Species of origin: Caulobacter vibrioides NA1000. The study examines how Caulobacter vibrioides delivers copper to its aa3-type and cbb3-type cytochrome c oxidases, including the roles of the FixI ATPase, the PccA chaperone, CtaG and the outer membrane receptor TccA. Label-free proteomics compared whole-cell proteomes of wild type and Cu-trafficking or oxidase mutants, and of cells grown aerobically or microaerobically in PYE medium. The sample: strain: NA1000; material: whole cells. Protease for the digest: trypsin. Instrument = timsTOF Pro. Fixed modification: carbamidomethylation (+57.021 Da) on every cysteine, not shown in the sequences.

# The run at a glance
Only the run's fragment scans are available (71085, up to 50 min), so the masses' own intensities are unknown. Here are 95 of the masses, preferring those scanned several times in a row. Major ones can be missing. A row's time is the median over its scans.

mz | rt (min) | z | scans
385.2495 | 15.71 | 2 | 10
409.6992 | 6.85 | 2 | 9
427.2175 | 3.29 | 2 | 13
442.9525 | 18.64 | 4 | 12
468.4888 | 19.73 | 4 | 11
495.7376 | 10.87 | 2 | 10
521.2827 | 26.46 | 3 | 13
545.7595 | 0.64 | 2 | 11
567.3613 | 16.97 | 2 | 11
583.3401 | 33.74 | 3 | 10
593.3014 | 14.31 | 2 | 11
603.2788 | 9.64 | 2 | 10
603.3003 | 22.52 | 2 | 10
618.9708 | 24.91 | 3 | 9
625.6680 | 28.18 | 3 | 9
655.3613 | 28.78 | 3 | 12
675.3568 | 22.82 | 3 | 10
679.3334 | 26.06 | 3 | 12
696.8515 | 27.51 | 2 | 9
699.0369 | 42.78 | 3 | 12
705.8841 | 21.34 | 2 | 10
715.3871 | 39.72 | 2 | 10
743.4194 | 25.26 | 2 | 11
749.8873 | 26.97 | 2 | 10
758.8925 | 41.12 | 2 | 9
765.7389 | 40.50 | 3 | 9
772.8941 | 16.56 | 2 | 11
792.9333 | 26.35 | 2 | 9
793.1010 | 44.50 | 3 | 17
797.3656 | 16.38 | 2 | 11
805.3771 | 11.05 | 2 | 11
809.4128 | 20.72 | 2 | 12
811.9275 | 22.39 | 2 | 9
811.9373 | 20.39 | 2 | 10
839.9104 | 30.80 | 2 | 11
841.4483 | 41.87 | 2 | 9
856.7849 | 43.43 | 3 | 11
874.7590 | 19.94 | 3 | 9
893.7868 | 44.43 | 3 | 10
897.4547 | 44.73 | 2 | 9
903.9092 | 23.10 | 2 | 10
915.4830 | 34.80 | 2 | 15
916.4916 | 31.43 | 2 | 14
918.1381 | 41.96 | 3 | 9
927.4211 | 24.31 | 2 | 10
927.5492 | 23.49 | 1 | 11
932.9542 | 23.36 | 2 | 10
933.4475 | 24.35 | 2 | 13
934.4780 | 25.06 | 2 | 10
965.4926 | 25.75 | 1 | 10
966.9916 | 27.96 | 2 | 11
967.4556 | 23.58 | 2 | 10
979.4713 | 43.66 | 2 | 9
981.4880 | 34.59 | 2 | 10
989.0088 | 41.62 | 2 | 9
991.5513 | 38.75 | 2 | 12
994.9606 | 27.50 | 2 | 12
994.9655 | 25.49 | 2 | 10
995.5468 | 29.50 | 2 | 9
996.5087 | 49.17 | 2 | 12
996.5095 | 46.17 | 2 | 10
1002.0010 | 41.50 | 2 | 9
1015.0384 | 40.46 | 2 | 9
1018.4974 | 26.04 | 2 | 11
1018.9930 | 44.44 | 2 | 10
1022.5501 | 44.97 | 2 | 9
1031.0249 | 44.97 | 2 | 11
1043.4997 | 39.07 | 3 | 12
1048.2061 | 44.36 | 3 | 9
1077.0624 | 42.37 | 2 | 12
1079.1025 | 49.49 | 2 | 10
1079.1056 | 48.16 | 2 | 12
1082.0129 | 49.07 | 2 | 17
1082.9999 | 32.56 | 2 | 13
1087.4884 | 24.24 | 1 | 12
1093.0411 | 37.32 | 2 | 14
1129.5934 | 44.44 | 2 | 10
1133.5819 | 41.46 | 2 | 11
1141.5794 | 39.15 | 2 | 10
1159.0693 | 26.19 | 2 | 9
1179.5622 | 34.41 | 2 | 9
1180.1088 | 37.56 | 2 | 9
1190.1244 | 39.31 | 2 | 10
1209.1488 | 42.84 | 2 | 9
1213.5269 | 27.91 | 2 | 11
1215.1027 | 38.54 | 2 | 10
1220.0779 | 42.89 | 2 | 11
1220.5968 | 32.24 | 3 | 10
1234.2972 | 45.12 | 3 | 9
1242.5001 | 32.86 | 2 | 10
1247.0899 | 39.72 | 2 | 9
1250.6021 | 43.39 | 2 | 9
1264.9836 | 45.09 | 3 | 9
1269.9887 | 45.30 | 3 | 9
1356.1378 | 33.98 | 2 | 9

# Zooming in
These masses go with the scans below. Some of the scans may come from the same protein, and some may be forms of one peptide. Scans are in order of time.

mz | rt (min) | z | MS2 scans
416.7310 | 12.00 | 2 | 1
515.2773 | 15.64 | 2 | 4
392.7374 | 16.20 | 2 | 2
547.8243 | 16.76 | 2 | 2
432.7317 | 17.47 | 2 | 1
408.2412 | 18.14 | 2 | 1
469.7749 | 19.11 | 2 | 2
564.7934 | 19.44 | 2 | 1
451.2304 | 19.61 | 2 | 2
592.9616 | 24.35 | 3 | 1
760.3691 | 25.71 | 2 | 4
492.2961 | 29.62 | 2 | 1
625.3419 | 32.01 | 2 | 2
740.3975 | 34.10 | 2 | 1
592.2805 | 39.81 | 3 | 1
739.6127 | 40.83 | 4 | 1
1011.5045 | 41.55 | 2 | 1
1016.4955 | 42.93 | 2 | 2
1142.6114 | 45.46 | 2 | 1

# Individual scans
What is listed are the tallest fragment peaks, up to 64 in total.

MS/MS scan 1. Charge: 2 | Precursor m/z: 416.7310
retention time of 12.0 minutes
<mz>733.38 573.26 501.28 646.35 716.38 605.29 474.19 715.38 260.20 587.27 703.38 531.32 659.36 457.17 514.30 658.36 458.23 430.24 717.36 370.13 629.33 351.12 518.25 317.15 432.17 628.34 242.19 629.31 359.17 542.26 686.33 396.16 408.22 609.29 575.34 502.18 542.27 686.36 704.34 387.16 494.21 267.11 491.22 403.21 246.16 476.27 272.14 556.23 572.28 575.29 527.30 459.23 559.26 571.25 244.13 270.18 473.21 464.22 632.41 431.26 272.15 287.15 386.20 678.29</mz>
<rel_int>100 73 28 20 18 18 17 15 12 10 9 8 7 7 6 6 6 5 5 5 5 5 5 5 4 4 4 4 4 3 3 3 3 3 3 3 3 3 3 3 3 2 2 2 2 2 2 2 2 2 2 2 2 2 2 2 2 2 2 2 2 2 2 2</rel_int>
Assigned peaks: 242.19: y2-H2O | 260.20: y2 | 272.14: int. DR | 359.17: int. SDR | 387.16: int. DRD | 408.22: precursor-NH3++ | 430.24: a4 | 458.23: b4 | 474.19: int. SDRD | 514.30: y4-NH3 | 531.32: y4 | 556.23: b5-NH3 | 573.26: b5 | 628.34: y5-H2O | 629.33: y5-NH3 | 646.35: y5 | 715.38: y6-H2O | 733.38: y6
Interpretation: VSDRDLK
Conf.: very strong, 99%
Protein: Cell elongation specific D,D-transpeptidase (CCNA_01615, A0A0H3C8J0)

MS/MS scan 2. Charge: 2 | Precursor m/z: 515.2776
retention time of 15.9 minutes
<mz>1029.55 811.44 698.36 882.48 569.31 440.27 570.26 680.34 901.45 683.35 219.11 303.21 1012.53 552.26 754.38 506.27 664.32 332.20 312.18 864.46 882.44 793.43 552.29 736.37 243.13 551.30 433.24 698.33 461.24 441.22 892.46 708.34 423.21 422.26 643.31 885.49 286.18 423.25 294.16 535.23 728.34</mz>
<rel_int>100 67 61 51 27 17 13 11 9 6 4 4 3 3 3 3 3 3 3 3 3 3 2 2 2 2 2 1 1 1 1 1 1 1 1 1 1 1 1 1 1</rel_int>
Assigned peaks: 219.11: b2 | 243.13: int. IE | 286.18: y2-NH3 | 294.16: int. HR | 303.21: y2 | 332.20: b3 | 422.26: y3-H2O | 423.21: int. EHR | 423.25: y3-NH3 | 433.24: a4 | 440.27: y3 | 461.24: b4 | 506.27: precursor-H2O++ | 551.30: y4-H2O | 552.26: int. EEHR | 552.29: y4-NH3 | 569.31: y4 | 680.34: y5-H2O | 698.36: y5 | 793.43: y6-H2O | 811.44: y6 | 864.46: y7-H2O | 882.48: y7 | 1029.55: precursor
Interpretation: FAIEEHRK
Conf.: very strong, 99%
Protein: Deoxyguanosinetriphosphate triphosphohydrolase-like protein (CCNA_02087, B8GX62)

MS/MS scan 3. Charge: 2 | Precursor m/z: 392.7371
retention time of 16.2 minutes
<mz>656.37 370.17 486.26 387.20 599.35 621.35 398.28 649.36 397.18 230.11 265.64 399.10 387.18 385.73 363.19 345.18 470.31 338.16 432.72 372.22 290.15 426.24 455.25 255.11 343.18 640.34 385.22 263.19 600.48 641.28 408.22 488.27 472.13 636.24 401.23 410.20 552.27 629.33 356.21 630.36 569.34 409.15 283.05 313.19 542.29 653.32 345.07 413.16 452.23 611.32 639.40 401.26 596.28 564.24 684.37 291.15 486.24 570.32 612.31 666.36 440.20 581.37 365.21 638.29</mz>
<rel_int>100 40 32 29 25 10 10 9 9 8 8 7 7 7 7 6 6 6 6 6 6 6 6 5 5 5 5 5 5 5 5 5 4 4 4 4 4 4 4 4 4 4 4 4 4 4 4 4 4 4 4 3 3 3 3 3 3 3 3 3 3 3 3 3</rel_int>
Assigned peaks: 290.15: y2 | 370.17: y3-NH3 | 387.20: y3 | 398.28: b4 | 486.26: y4 | 599.35: y5 | 656.37: y6
Interpretation: KGIVPDR
Conf.: very strong, 99%
Protein: Cell elongation specific D,D-transpeptidase (CCNA_01615, A0A0H3C8J0)

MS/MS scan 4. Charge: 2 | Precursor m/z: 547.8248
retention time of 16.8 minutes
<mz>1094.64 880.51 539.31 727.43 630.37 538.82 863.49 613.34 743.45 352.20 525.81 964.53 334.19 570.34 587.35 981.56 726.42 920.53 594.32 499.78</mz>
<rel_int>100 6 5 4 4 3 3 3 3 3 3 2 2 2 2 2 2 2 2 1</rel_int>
Assigned peaks: 334.19: b3-H2O | 352.20: b3 | 538.82: precursor-H2O++ | 539.31: precursor-NH3++ | 594.32: b5 | 613.34: y5-NH3 | 630.37: y5 | 726.42: y6-NH3 | 743.45: y6 | 863.49: y7-NH3 | 880.51: y7 | 920.53: b8 | 964.53: y8-NH3 | 981.56: y8 | 1094.64: precursor
Interpretation: LTHLEAVRR
Conf.: very strong, 99%
Protein: Deoxyguanosinetriphosphate triphosphohydrolase-like protein (CCNA_02087, B8GX62)

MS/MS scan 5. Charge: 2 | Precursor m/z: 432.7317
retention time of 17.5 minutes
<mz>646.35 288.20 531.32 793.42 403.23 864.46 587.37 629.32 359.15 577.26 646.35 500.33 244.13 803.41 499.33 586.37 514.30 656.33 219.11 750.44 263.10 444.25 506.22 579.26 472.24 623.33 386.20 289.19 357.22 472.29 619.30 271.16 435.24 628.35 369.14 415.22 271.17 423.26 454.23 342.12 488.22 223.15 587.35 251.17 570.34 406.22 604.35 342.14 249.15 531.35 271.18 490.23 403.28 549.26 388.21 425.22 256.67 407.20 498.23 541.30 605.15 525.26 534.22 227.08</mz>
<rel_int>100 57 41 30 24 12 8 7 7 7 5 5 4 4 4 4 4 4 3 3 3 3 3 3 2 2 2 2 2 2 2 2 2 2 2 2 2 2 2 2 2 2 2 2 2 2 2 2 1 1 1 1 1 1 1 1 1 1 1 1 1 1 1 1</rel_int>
Assigned peaks: 219.11: b2 | 263.10: int. FD | 271.17: y2-NH3 | 288.20: y2 | 359.15: int. DKD | 386.20: y3-NH3 | 388.21: y6-H2O++ | 403.23: y3 | 472.24: int. DKDL | 506.22: int. FDKD | 514.30: y4-NH3 | 531.32: y4 | 549.26: a5 | 577.26: b5 | 628.35: y5-H2O | 629.32: y5-NH3 | 646.35: y5 | 793.42: y6 | 864.46: precursor
Interpretation: AFDKDLR
Conf.: very strong, 99%
Protein: Cell elongation specific D,D-transpeptidase (CCNA_01615, A0A0H3C8J0)

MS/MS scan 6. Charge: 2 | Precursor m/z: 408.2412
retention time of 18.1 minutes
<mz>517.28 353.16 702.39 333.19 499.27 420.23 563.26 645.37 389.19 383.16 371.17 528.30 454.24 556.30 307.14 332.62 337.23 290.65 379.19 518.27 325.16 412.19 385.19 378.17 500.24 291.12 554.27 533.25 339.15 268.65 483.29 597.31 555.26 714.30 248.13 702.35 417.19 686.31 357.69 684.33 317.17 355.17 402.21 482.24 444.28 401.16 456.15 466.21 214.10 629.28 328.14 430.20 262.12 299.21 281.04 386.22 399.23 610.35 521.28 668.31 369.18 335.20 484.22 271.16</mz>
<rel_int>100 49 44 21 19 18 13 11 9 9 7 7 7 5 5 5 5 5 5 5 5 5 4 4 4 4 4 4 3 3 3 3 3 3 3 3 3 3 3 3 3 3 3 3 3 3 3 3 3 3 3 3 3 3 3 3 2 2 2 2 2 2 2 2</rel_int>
Assigned peaks: 299.21: b3 | 333.19: y2 | 371.17: int. PSW | 399.23: precursor-H2O++ | 402.21: y3-H2O | 420.23: y3 | 483.29: b5 | 499.27: y4-H2O | 500.24: y4-NH3 | 517.28: y4 | 645.37: y5 | 702.39: y6
Interpretation: LGKPSWK
Conf.: very strong, 99%
Protein: Deoxyguanosinetriphosphate triphosphohydrolase-like protein (CCNA_02087, B8GX62)

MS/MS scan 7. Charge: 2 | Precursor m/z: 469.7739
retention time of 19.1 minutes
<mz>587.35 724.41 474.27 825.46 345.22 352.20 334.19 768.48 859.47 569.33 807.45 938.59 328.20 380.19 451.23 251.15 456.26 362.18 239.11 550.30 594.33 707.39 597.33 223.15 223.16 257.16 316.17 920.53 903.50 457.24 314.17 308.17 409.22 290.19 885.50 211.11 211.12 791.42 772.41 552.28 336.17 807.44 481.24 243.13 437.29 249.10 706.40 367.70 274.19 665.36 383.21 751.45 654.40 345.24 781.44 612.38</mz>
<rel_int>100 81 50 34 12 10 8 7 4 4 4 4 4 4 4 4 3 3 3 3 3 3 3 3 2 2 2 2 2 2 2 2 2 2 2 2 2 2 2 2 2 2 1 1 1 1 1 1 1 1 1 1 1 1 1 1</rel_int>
Compared with scan 4, this peptide measures about 156.10 Da lighter. The peaks in common include that scan's b3 and b5. Shifted by that mass: that scan's y5 to 474.27 (y4 here), y6 to 587.35 (y5 here), y7 to 724.41 (y6 here), y8 to 825.46 (y7 here).
Assigned peaks: 211.12: int. TH-CO | 239.11: int. TH | 243.13: int. LE | 257.16: y2-NH3 | 274.19: y2 | 314.17: int. LEA | 328.20: y3-NH3 | 334.19: b3-H2O | 345.22: y3 | 352.20: b3 | 456.26: y4-H2O | 457.24: y4-NH3 | 474.27: y4 | 481.24: int. THLE | 587.35: y5 | 594.33: b5 | 665.36: b6 | 706.40: y6-H2O | 724.41: y6 | 807.45: y7-H2O | 825.46: y7
Interpretation: LTHLEAVR
Conf.: very strong, 99%
Protein: Deoxyguanosinetriphosphate triphosphohydrolase-like protein (CCNA_02087, B8GX62)

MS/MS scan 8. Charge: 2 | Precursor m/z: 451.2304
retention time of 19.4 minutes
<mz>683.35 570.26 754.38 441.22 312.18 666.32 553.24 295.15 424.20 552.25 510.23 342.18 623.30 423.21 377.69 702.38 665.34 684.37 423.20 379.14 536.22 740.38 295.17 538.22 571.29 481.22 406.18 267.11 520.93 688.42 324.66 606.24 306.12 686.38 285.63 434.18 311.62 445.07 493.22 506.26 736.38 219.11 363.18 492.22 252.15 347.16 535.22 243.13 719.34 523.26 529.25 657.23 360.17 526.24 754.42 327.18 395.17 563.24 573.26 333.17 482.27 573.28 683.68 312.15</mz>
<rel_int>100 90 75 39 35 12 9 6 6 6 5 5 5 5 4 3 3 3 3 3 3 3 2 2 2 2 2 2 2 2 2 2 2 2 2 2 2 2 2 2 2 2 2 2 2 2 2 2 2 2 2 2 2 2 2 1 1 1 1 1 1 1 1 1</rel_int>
Against scan 2, this peptide measures about 128.09 Da lighter. Shared peaks include scan 2's b2. Moved by the same mass: that scan's y3 to 312.18 (y2 here), y4 to 441.22 (y3 here), y5 to 570.26 (y4 here), y6 to 683.35 (y5 here), y7 to 754.38 (y6 here).
Assigned peaks: 219.11: b2 | 267.11: int. EH | 285.63: y4++ | 295.15: y2-NH3 | 312.18: y2 | 333.17: y5-H2O++ | 342.18: y5++ | 377.69: y6++ | 423.21: y3-H2O | 424.20: y3-NH3 | 441.22: y3 | 552.25: y4-H2O | 553.24: y4-NH3 | 570.26: y4 | 666.32: y5-NH3 | 683.35: y5 | 754.38: y6
Interpretation: FAIEEHR
Conf.: very strong, 99%
Protein: Deoxyguanosinetriphosphate triphosphohydrolase-like protein (CCNA_02087, B8GX62)

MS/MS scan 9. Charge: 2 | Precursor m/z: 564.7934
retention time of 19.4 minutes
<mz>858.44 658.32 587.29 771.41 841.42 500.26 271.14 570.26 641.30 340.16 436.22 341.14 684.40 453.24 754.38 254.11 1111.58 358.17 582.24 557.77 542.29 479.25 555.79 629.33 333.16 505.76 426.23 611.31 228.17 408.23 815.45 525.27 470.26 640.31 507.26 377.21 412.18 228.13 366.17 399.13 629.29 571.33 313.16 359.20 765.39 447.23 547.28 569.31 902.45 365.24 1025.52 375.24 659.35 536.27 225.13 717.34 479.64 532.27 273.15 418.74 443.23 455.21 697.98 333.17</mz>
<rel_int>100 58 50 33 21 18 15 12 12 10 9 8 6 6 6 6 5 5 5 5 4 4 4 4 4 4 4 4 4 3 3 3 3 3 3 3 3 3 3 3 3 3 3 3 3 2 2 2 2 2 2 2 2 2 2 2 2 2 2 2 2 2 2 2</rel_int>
Assigned peaks: 254.11: b3-NH3 | 271.14: b3 | 340.16: b4-H2O | 341.14: b4-NH3 | 358.17: b4 | 377.21: y7-H2O++ | 453.24: b5-H2O | 470.26: y9-H2O++ | 479.25: y9++ | 500.26: y4 | 525.27: b6-NH3 | 542.29: b6 | 555.79: precursor-H2O++ | 570.26: y5-NH3 | 587.29: y5 | 611.31: b7-H2O | 629.33: b7 | 640.31: y6-H2O | 641.30: y6-NH3 | 658.32: y6 | 754.38: y7-NH3 | 771.41: y7 | 841.42: y8-NH3 | 858.44: y8
Interpretation: NGVSLASNRPN
Conf.: very strong, 99%
Protein: Cell elongation specific D,D-transpeptidase (CCNA_01615, A0A0H3C8J0)

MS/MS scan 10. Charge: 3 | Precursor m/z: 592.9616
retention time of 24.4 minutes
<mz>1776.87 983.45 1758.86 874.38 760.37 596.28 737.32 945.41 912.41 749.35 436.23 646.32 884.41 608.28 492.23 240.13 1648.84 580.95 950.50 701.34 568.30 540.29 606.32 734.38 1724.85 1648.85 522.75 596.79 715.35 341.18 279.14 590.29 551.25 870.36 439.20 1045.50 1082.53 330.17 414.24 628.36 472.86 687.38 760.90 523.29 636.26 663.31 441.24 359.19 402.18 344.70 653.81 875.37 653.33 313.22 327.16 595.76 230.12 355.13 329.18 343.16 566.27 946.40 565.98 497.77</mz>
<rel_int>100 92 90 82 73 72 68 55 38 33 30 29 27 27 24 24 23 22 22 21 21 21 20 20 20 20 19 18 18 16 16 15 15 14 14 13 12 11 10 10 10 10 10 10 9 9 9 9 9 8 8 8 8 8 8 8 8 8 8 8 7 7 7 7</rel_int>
Assigned peaks: 240.13: b2-H2O | 329.18: int. TQV | 341.18: b3-H2O | 359.19: b3 | 436.23: y3 | 522.75: y9++ | 551.25: y4 | 568.30: b5-H2O | 596.28: y10++ | 608.28: y5 | 701.34: y12-NH3++ | 737.32: y6 | 760.37: y13++ | 874.38: y7 | 945.41: y8 | 1776.87: precursor
Interpretation: EKTQVFVAHEGDNFR
Conf.: very strong, 99%
Protein: Deoxyguanosinetriphosphate triphosphohydrolase-like protein (CCNA_02087, B8GX62)

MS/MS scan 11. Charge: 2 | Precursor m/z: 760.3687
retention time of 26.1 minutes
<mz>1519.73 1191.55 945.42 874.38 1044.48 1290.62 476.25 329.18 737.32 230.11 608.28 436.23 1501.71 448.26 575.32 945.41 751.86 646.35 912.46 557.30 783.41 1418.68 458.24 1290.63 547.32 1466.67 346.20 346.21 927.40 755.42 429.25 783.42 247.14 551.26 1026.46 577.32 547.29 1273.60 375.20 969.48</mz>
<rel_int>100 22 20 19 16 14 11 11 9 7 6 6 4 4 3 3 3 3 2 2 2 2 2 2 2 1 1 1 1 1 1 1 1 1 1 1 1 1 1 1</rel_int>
Relative to scan 10, this peptide measures about 257.14 Da lighter. The peaks in common include that scan's y3, y4, y5, y6, y7 and y8.
Assigned peaks: 230.11: b2 | 247.14: int. VF | 329.18: b3 | 346.21: int. VFV | 375.20: int. QVF | 436.23: y3 | 448.26: a4 | 458.24: b4-H2O | 476.25: b4 | 547.32: a5 | 551.26: y4 | 575.32: b5 | 608.28: y5 | 646.35: b6 | 737.32: y6 | 751.86: precursor-NH3++ | 755.42: a7 | 783.41: b7 | 874.38: y7 | 912.46: b8 | 927.40: y8-H2O | 945.42: y8 | 969.48: b9 | 1044.48: y9 | 1191.55: y10 | 1273.60: y11-NH3 | 1290.62: y11 | 1418.68: y12 | 1519.73: precursor
Interpretation: TQVFVAHEGDNFR
Conf.: very strong, 99%
Protein: Deoxyguanosinetriphosphate triphosphohydrolase-like protein (CCNA_02087, B8GX62)

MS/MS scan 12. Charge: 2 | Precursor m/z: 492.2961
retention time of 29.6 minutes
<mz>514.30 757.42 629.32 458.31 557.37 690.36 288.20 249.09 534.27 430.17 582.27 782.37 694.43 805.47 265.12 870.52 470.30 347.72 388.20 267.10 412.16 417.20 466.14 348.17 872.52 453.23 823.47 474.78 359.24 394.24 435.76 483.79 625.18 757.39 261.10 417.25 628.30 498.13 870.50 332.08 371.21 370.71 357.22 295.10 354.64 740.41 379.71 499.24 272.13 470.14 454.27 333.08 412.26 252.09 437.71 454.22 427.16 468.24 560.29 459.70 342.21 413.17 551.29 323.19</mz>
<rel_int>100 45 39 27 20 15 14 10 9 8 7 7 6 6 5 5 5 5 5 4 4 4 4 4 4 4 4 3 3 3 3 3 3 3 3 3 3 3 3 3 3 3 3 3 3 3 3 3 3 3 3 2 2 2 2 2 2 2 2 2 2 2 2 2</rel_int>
Assigned peaks: 288.20: y2 | 417.25: y3 | 435.76: y7++ | 454.27: int. LKDP | 470.30: b4 | 514.30: y4 | 629.32: y5 | 757.42: y6 | 870.50: y7
Interpretation: LLKDPEIR
Conf.: very strong, 99%
Protein: Cell elongation specific D,D-transpeptidase (CCNA_01615, A0A0H3C8J0)

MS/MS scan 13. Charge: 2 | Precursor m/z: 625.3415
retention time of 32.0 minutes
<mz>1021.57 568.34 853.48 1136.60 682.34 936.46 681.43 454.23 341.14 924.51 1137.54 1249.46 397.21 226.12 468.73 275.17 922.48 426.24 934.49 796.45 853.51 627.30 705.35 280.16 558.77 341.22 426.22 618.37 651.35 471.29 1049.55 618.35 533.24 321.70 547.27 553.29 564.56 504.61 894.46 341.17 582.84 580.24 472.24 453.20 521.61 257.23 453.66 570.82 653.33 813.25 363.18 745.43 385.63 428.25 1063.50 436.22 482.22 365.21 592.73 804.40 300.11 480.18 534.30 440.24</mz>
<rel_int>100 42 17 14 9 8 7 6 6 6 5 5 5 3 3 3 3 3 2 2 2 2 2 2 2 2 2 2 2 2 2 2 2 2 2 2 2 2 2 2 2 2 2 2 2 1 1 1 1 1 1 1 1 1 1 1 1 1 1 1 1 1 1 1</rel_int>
Assigned peaks: 226.12: int. PAG | 275.17: y3 | 341.14: int. DPAG | 341.22: y7++ | 397.21: b4 | 426.24: a5 | 436.22: b5-H2O | 454.23: b5 | 471.29: y5 | 568.34: y6 | 681.43: y7 | 682.34: b7 | 796.45: y8 | 853.48: y9 | 924.51: y10 | 1021.57: y11 | 1136.60: y12
Interpretation: LDPAGDIPPVAGK
Conf.: very strong, 99%
Protein: Cell elongation specific D,D-transpeptidase (CCNA_01615, A0A0H3C8J0)

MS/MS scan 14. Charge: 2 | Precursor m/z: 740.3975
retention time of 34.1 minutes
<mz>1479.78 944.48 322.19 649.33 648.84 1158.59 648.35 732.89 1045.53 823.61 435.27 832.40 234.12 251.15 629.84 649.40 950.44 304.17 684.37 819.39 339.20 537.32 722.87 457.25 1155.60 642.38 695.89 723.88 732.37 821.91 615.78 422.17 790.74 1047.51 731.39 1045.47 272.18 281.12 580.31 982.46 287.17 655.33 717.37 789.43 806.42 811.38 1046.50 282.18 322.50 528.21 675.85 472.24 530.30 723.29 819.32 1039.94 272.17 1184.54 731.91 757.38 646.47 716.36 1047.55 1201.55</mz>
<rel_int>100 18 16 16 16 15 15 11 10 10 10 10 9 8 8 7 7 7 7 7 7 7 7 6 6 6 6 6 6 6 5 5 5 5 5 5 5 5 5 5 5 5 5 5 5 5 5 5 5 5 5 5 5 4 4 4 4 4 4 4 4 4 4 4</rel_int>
Assigned peaks: 304.17: b3-H2O | 322.19: b3 | 435.27: b4 | 530.30: y4 | 648.35: y11++ | 649.40: b6 | 695.89: y12-H2O++ | 716.36: y6 | 731.39: precursor-H2O++ | 944.48: y8 | 1045.53: y9 | 1158.59: y10 | 1479.78: precursor
Interpretation: AIHLTLDADIQNR
Conf.: very strong, 99%
Protein: Cell elongation specific D,D-transpeptidase (CCNA_01615, A0A0H3C8J0)

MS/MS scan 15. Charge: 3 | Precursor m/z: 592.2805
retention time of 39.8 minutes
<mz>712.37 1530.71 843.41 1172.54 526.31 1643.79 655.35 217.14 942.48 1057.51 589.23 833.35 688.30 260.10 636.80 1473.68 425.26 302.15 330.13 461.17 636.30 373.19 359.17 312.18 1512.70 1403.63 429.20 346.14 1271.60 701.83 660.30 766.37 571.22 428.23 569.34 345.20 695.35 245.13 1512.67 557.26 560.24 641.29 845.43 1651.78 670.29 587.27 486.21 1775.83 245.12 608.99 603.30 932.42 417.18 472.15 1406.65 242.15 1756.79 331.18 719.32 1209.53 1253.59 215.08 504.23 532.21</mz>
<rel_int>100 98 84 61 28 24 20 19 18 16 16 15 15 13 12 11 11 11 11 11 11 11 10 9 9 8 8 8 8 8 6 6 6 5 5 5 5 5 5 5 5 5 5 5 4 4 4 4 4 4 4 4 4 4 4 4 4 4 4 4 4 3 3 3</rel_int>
Assigned peaks: 217.14: a2 | 242.15: int. IGA | 245.13: b2 | 260.10: int. GAM | 302.15: b3 | 312.18: y2 | 330.13: int. VDD | 345.20: a4 | 346.14: int. MVD | 373.19: b4 | 417.18: int. AMVD | 425.26: y3 | 429.20: int. VDDV | 461.17: int. MVDD | 504.23: b5 | 526.31: y4 | 603.30: b6 | 636.30: y11++ | 636.80: y11++ 13C | 655.35: y5 | 695.35: y6-NH3 | 701.83: y12++ | 712.37: y6 | 833.35: b8 | 843.41: y7 | 932.42: b9 | 942.48: y8 | 1057.51: y9 | 1172.54: y10 | 1253.59: y11-H2O | 1271.60: y11 | 1473.68: y13 | 1512.70: y14-H2O | 1530.71: y14 | 1643.79: y15
Interpretation: MIGAMVDDVMGETLHR
Conf.: very strong, 99%
Protein: Deoxyguanosinetriphosphate triphosphohydrolase-like protein (CCNA_02087, B8GX62)

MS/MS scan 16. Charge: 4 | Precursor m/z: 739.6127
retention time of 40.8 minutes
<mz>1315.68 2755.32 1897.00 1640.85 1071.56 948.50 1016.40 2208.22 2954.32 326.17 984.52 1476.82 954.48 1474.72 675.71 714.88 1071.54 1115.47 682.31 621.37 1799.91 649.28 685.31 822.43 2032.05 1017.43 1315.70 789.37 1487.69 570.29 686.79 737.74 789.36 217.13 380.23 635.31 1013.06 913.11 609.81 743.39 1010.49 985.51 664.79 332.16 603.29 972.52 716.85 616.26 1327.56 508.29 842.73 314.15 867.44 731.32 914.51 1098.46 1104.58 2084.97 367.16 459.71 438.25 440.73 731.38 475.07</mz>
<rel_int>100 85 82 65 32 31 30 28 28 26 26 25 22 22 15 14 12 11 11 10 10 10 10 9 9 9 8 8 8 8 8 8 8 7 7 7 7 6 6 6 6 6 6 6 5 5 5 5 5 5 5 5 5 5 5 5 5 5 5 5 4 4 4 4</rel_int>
Assigned peaks: 326.17: int. PDL | 508.29: y4 | 570.29: int. PDLPF | 609.81: y10++ | 621.37: y5 | 714.88: y12++ | 789.36: b7 | 984.52: y8 | 1071.56: y9 | 1315.68: y11 | 1640.85: y14 | 2755.32: y25
Interpretation: SIGDMERPAGSDVPDLPFSPEHLAYVR
Conf.: strong, 90%
Protein: Cell elongation specific D,D-transpeptidase (CCNA_01615, A0A0H3C8J0)

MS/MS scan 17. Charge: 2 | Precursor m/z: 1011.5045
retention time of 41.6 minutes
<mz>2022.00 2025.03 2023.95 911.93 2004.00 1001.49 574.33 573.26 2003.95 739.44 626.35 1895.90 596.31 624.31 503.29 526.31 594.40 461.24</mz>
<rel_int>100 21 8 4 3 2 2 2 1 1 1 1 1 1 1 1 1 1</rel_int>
Assigned peaks: 594.40: b6 | 911.93: y15++ | 2022.00: precursor
Interpretation: KAPVVVMEDLSWEEFSR
Conf.: weak, 60%
Protein: Cell elongation specific D,D-transpeptidase (CCNA_01615, A0A0H3C8J0), if the peptide is right

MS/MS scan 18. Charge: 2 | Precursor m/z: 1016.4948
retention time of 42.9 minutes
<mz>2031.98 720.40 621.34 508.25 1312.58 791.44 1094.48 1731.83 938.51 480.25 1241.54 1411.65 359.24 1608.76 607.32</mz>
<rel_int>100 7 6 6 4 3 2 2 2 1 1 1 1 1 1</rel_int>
Assigned peaks: 359.24: y3 | 480.25: a5 | 508.25: b5 | 621.34: b6 | 720.40: b7 | 791.44: b8 | 938.51: b9 | 1094.48: y10 | 1241.54: y11 | 1312.58: y12 | 1411.65: y13 | 2031.98: precursor
Interpretation: ALDHALVAFSSDMAEDLAR
Conf.: strong, 90%
Protein: Deoxyguanosinetriphosphate triphosphohydrolase-like protein (CCNA_02087, B8GX62)

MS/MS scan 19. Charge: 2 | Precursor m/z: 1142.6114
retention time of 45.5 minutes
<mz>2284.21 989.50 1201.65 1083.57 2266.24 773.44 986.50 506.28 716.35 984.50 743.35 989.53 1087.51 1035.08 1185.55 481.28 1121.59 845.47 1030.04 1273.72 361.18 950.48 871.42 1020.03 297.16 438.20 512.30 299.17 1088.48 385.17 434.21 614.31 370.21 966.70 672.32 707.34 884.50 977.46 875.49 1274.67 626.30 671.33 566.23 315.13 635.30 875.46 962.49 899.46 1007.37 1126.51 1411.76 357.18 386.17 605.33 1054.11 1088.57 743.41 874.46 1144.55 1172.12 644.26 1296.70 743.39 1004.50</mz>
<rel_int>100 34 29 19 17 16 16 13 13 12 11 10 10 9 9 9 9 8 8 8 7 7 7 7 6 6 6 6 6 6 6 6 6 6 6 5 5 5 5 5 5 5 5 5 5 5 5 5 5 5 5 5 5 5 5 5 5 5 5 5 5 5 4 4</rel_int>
Assigned peaks: 506.28: y4 | 743.35: b8 | 773.44: y7 | 871.42: b9 | 874.46: y8 | 899.46: y17-NH3++ | 984.50: b10 | 989.50: y9 | 1020.03: y19-H2O++ | 1083.57: b11 | 1088.57: y10 | 1201.65: y11 | 2284.21: precursor
Interpretation: GVAIEGDTQIVLVDTPGIFSPR
Conf.: strong, 90%
Protein: GTPase Era (era, B8H630)

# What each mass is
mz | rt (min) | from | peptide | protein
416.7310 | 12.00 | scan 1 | VSDRDLK | Cell elongation specific D,D-transpeptidase (A0A0H3C8J0)
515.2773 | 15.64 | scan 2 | FAIEEHRK | CCNA_02087
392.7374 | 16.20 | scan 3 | KGIVPDR | Cell elongation specific D,D-transpeptidase (A0A0H3C8J0)
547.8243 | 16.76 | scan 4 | LTHLEAVRR | CCNA_02087
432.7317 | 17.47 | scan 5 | AFDKDLR | Cell elongation specific D,D-transpeptidase (A0A0H3C8J0)
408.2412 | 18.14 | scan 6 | LGKPSWK | CCNA_02087
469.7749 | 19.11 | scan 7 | LTHLEAVR | CCNA_02087
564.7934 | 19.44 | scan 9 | NGVSLASNRPN | Cell elongation specific D,D-transpeptidase (A0A0H3C8J0)
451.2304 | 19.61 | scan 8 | FAIEEHR | CCNA_02087
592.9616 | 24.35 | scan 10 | EKTQVFVAHEGDNFR | CCNA_02087
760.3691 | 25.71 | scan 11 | TQVFVAHEGDNFR | CCNA_02087
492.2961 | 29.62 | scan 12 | LLKDPEIR | Cell elongation specific D,D-transpeptidase (A0A0H3C8J0)
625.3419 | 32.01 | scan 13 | LDPAGDIPPVAGK | Cell elongation specific D,D-transpeptidase (A0A0H3C8J0)
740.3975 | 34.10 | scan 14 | AIHLTLDADIQNR | Cell elongation specific D,D-transpeptidase (A0A0H3C8J0)
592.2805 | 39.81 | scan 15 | MIGAMVDDVMGETLHR | CCNA_02087
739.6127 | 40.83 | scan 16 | SIGDMERPAGSDVPDLPFSPEHLAYVR | Cell elongation specific D,D-transpeptidase (A0A0H3C8J0)
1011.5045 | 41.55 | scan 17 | KAPVVVMEDLSWEEFSR (uncertain) | Cell elongation specific D,D-transpeptidase (A0A0H3C8J0), if the peptide is right
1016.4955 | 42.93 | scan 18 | ALDHALVAFSSDMAEDLAR | CCNA_02087
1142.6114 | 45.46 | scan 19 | GVAIEGDTQIVLVDTPGIFSPR | era

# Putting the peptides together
- Scans 1, 3, 5, 9, 12, 13, 14 and 16: 8 peptides of Cell elongation specific D,D-transpeptidase (CCNA_01615, A0A0H3C8J0). These scans cover residues 76-86, 183-189, 217-223, 242-267, 429-435, 494-520 and 620-627 of its 672 residues. Scan 17 may belong here too.
- Scans 2, 4, 6, 7, 8, 10, 11, 15 and 18: 9 peptides of Deoxyguanosinetriphosphate triphosphohydrolase-like protein (CCNA_02087, B8GX62). These scans cover residues 54-68, 171-177, 252-276, 290-308 and 379-386 of its 394 residues.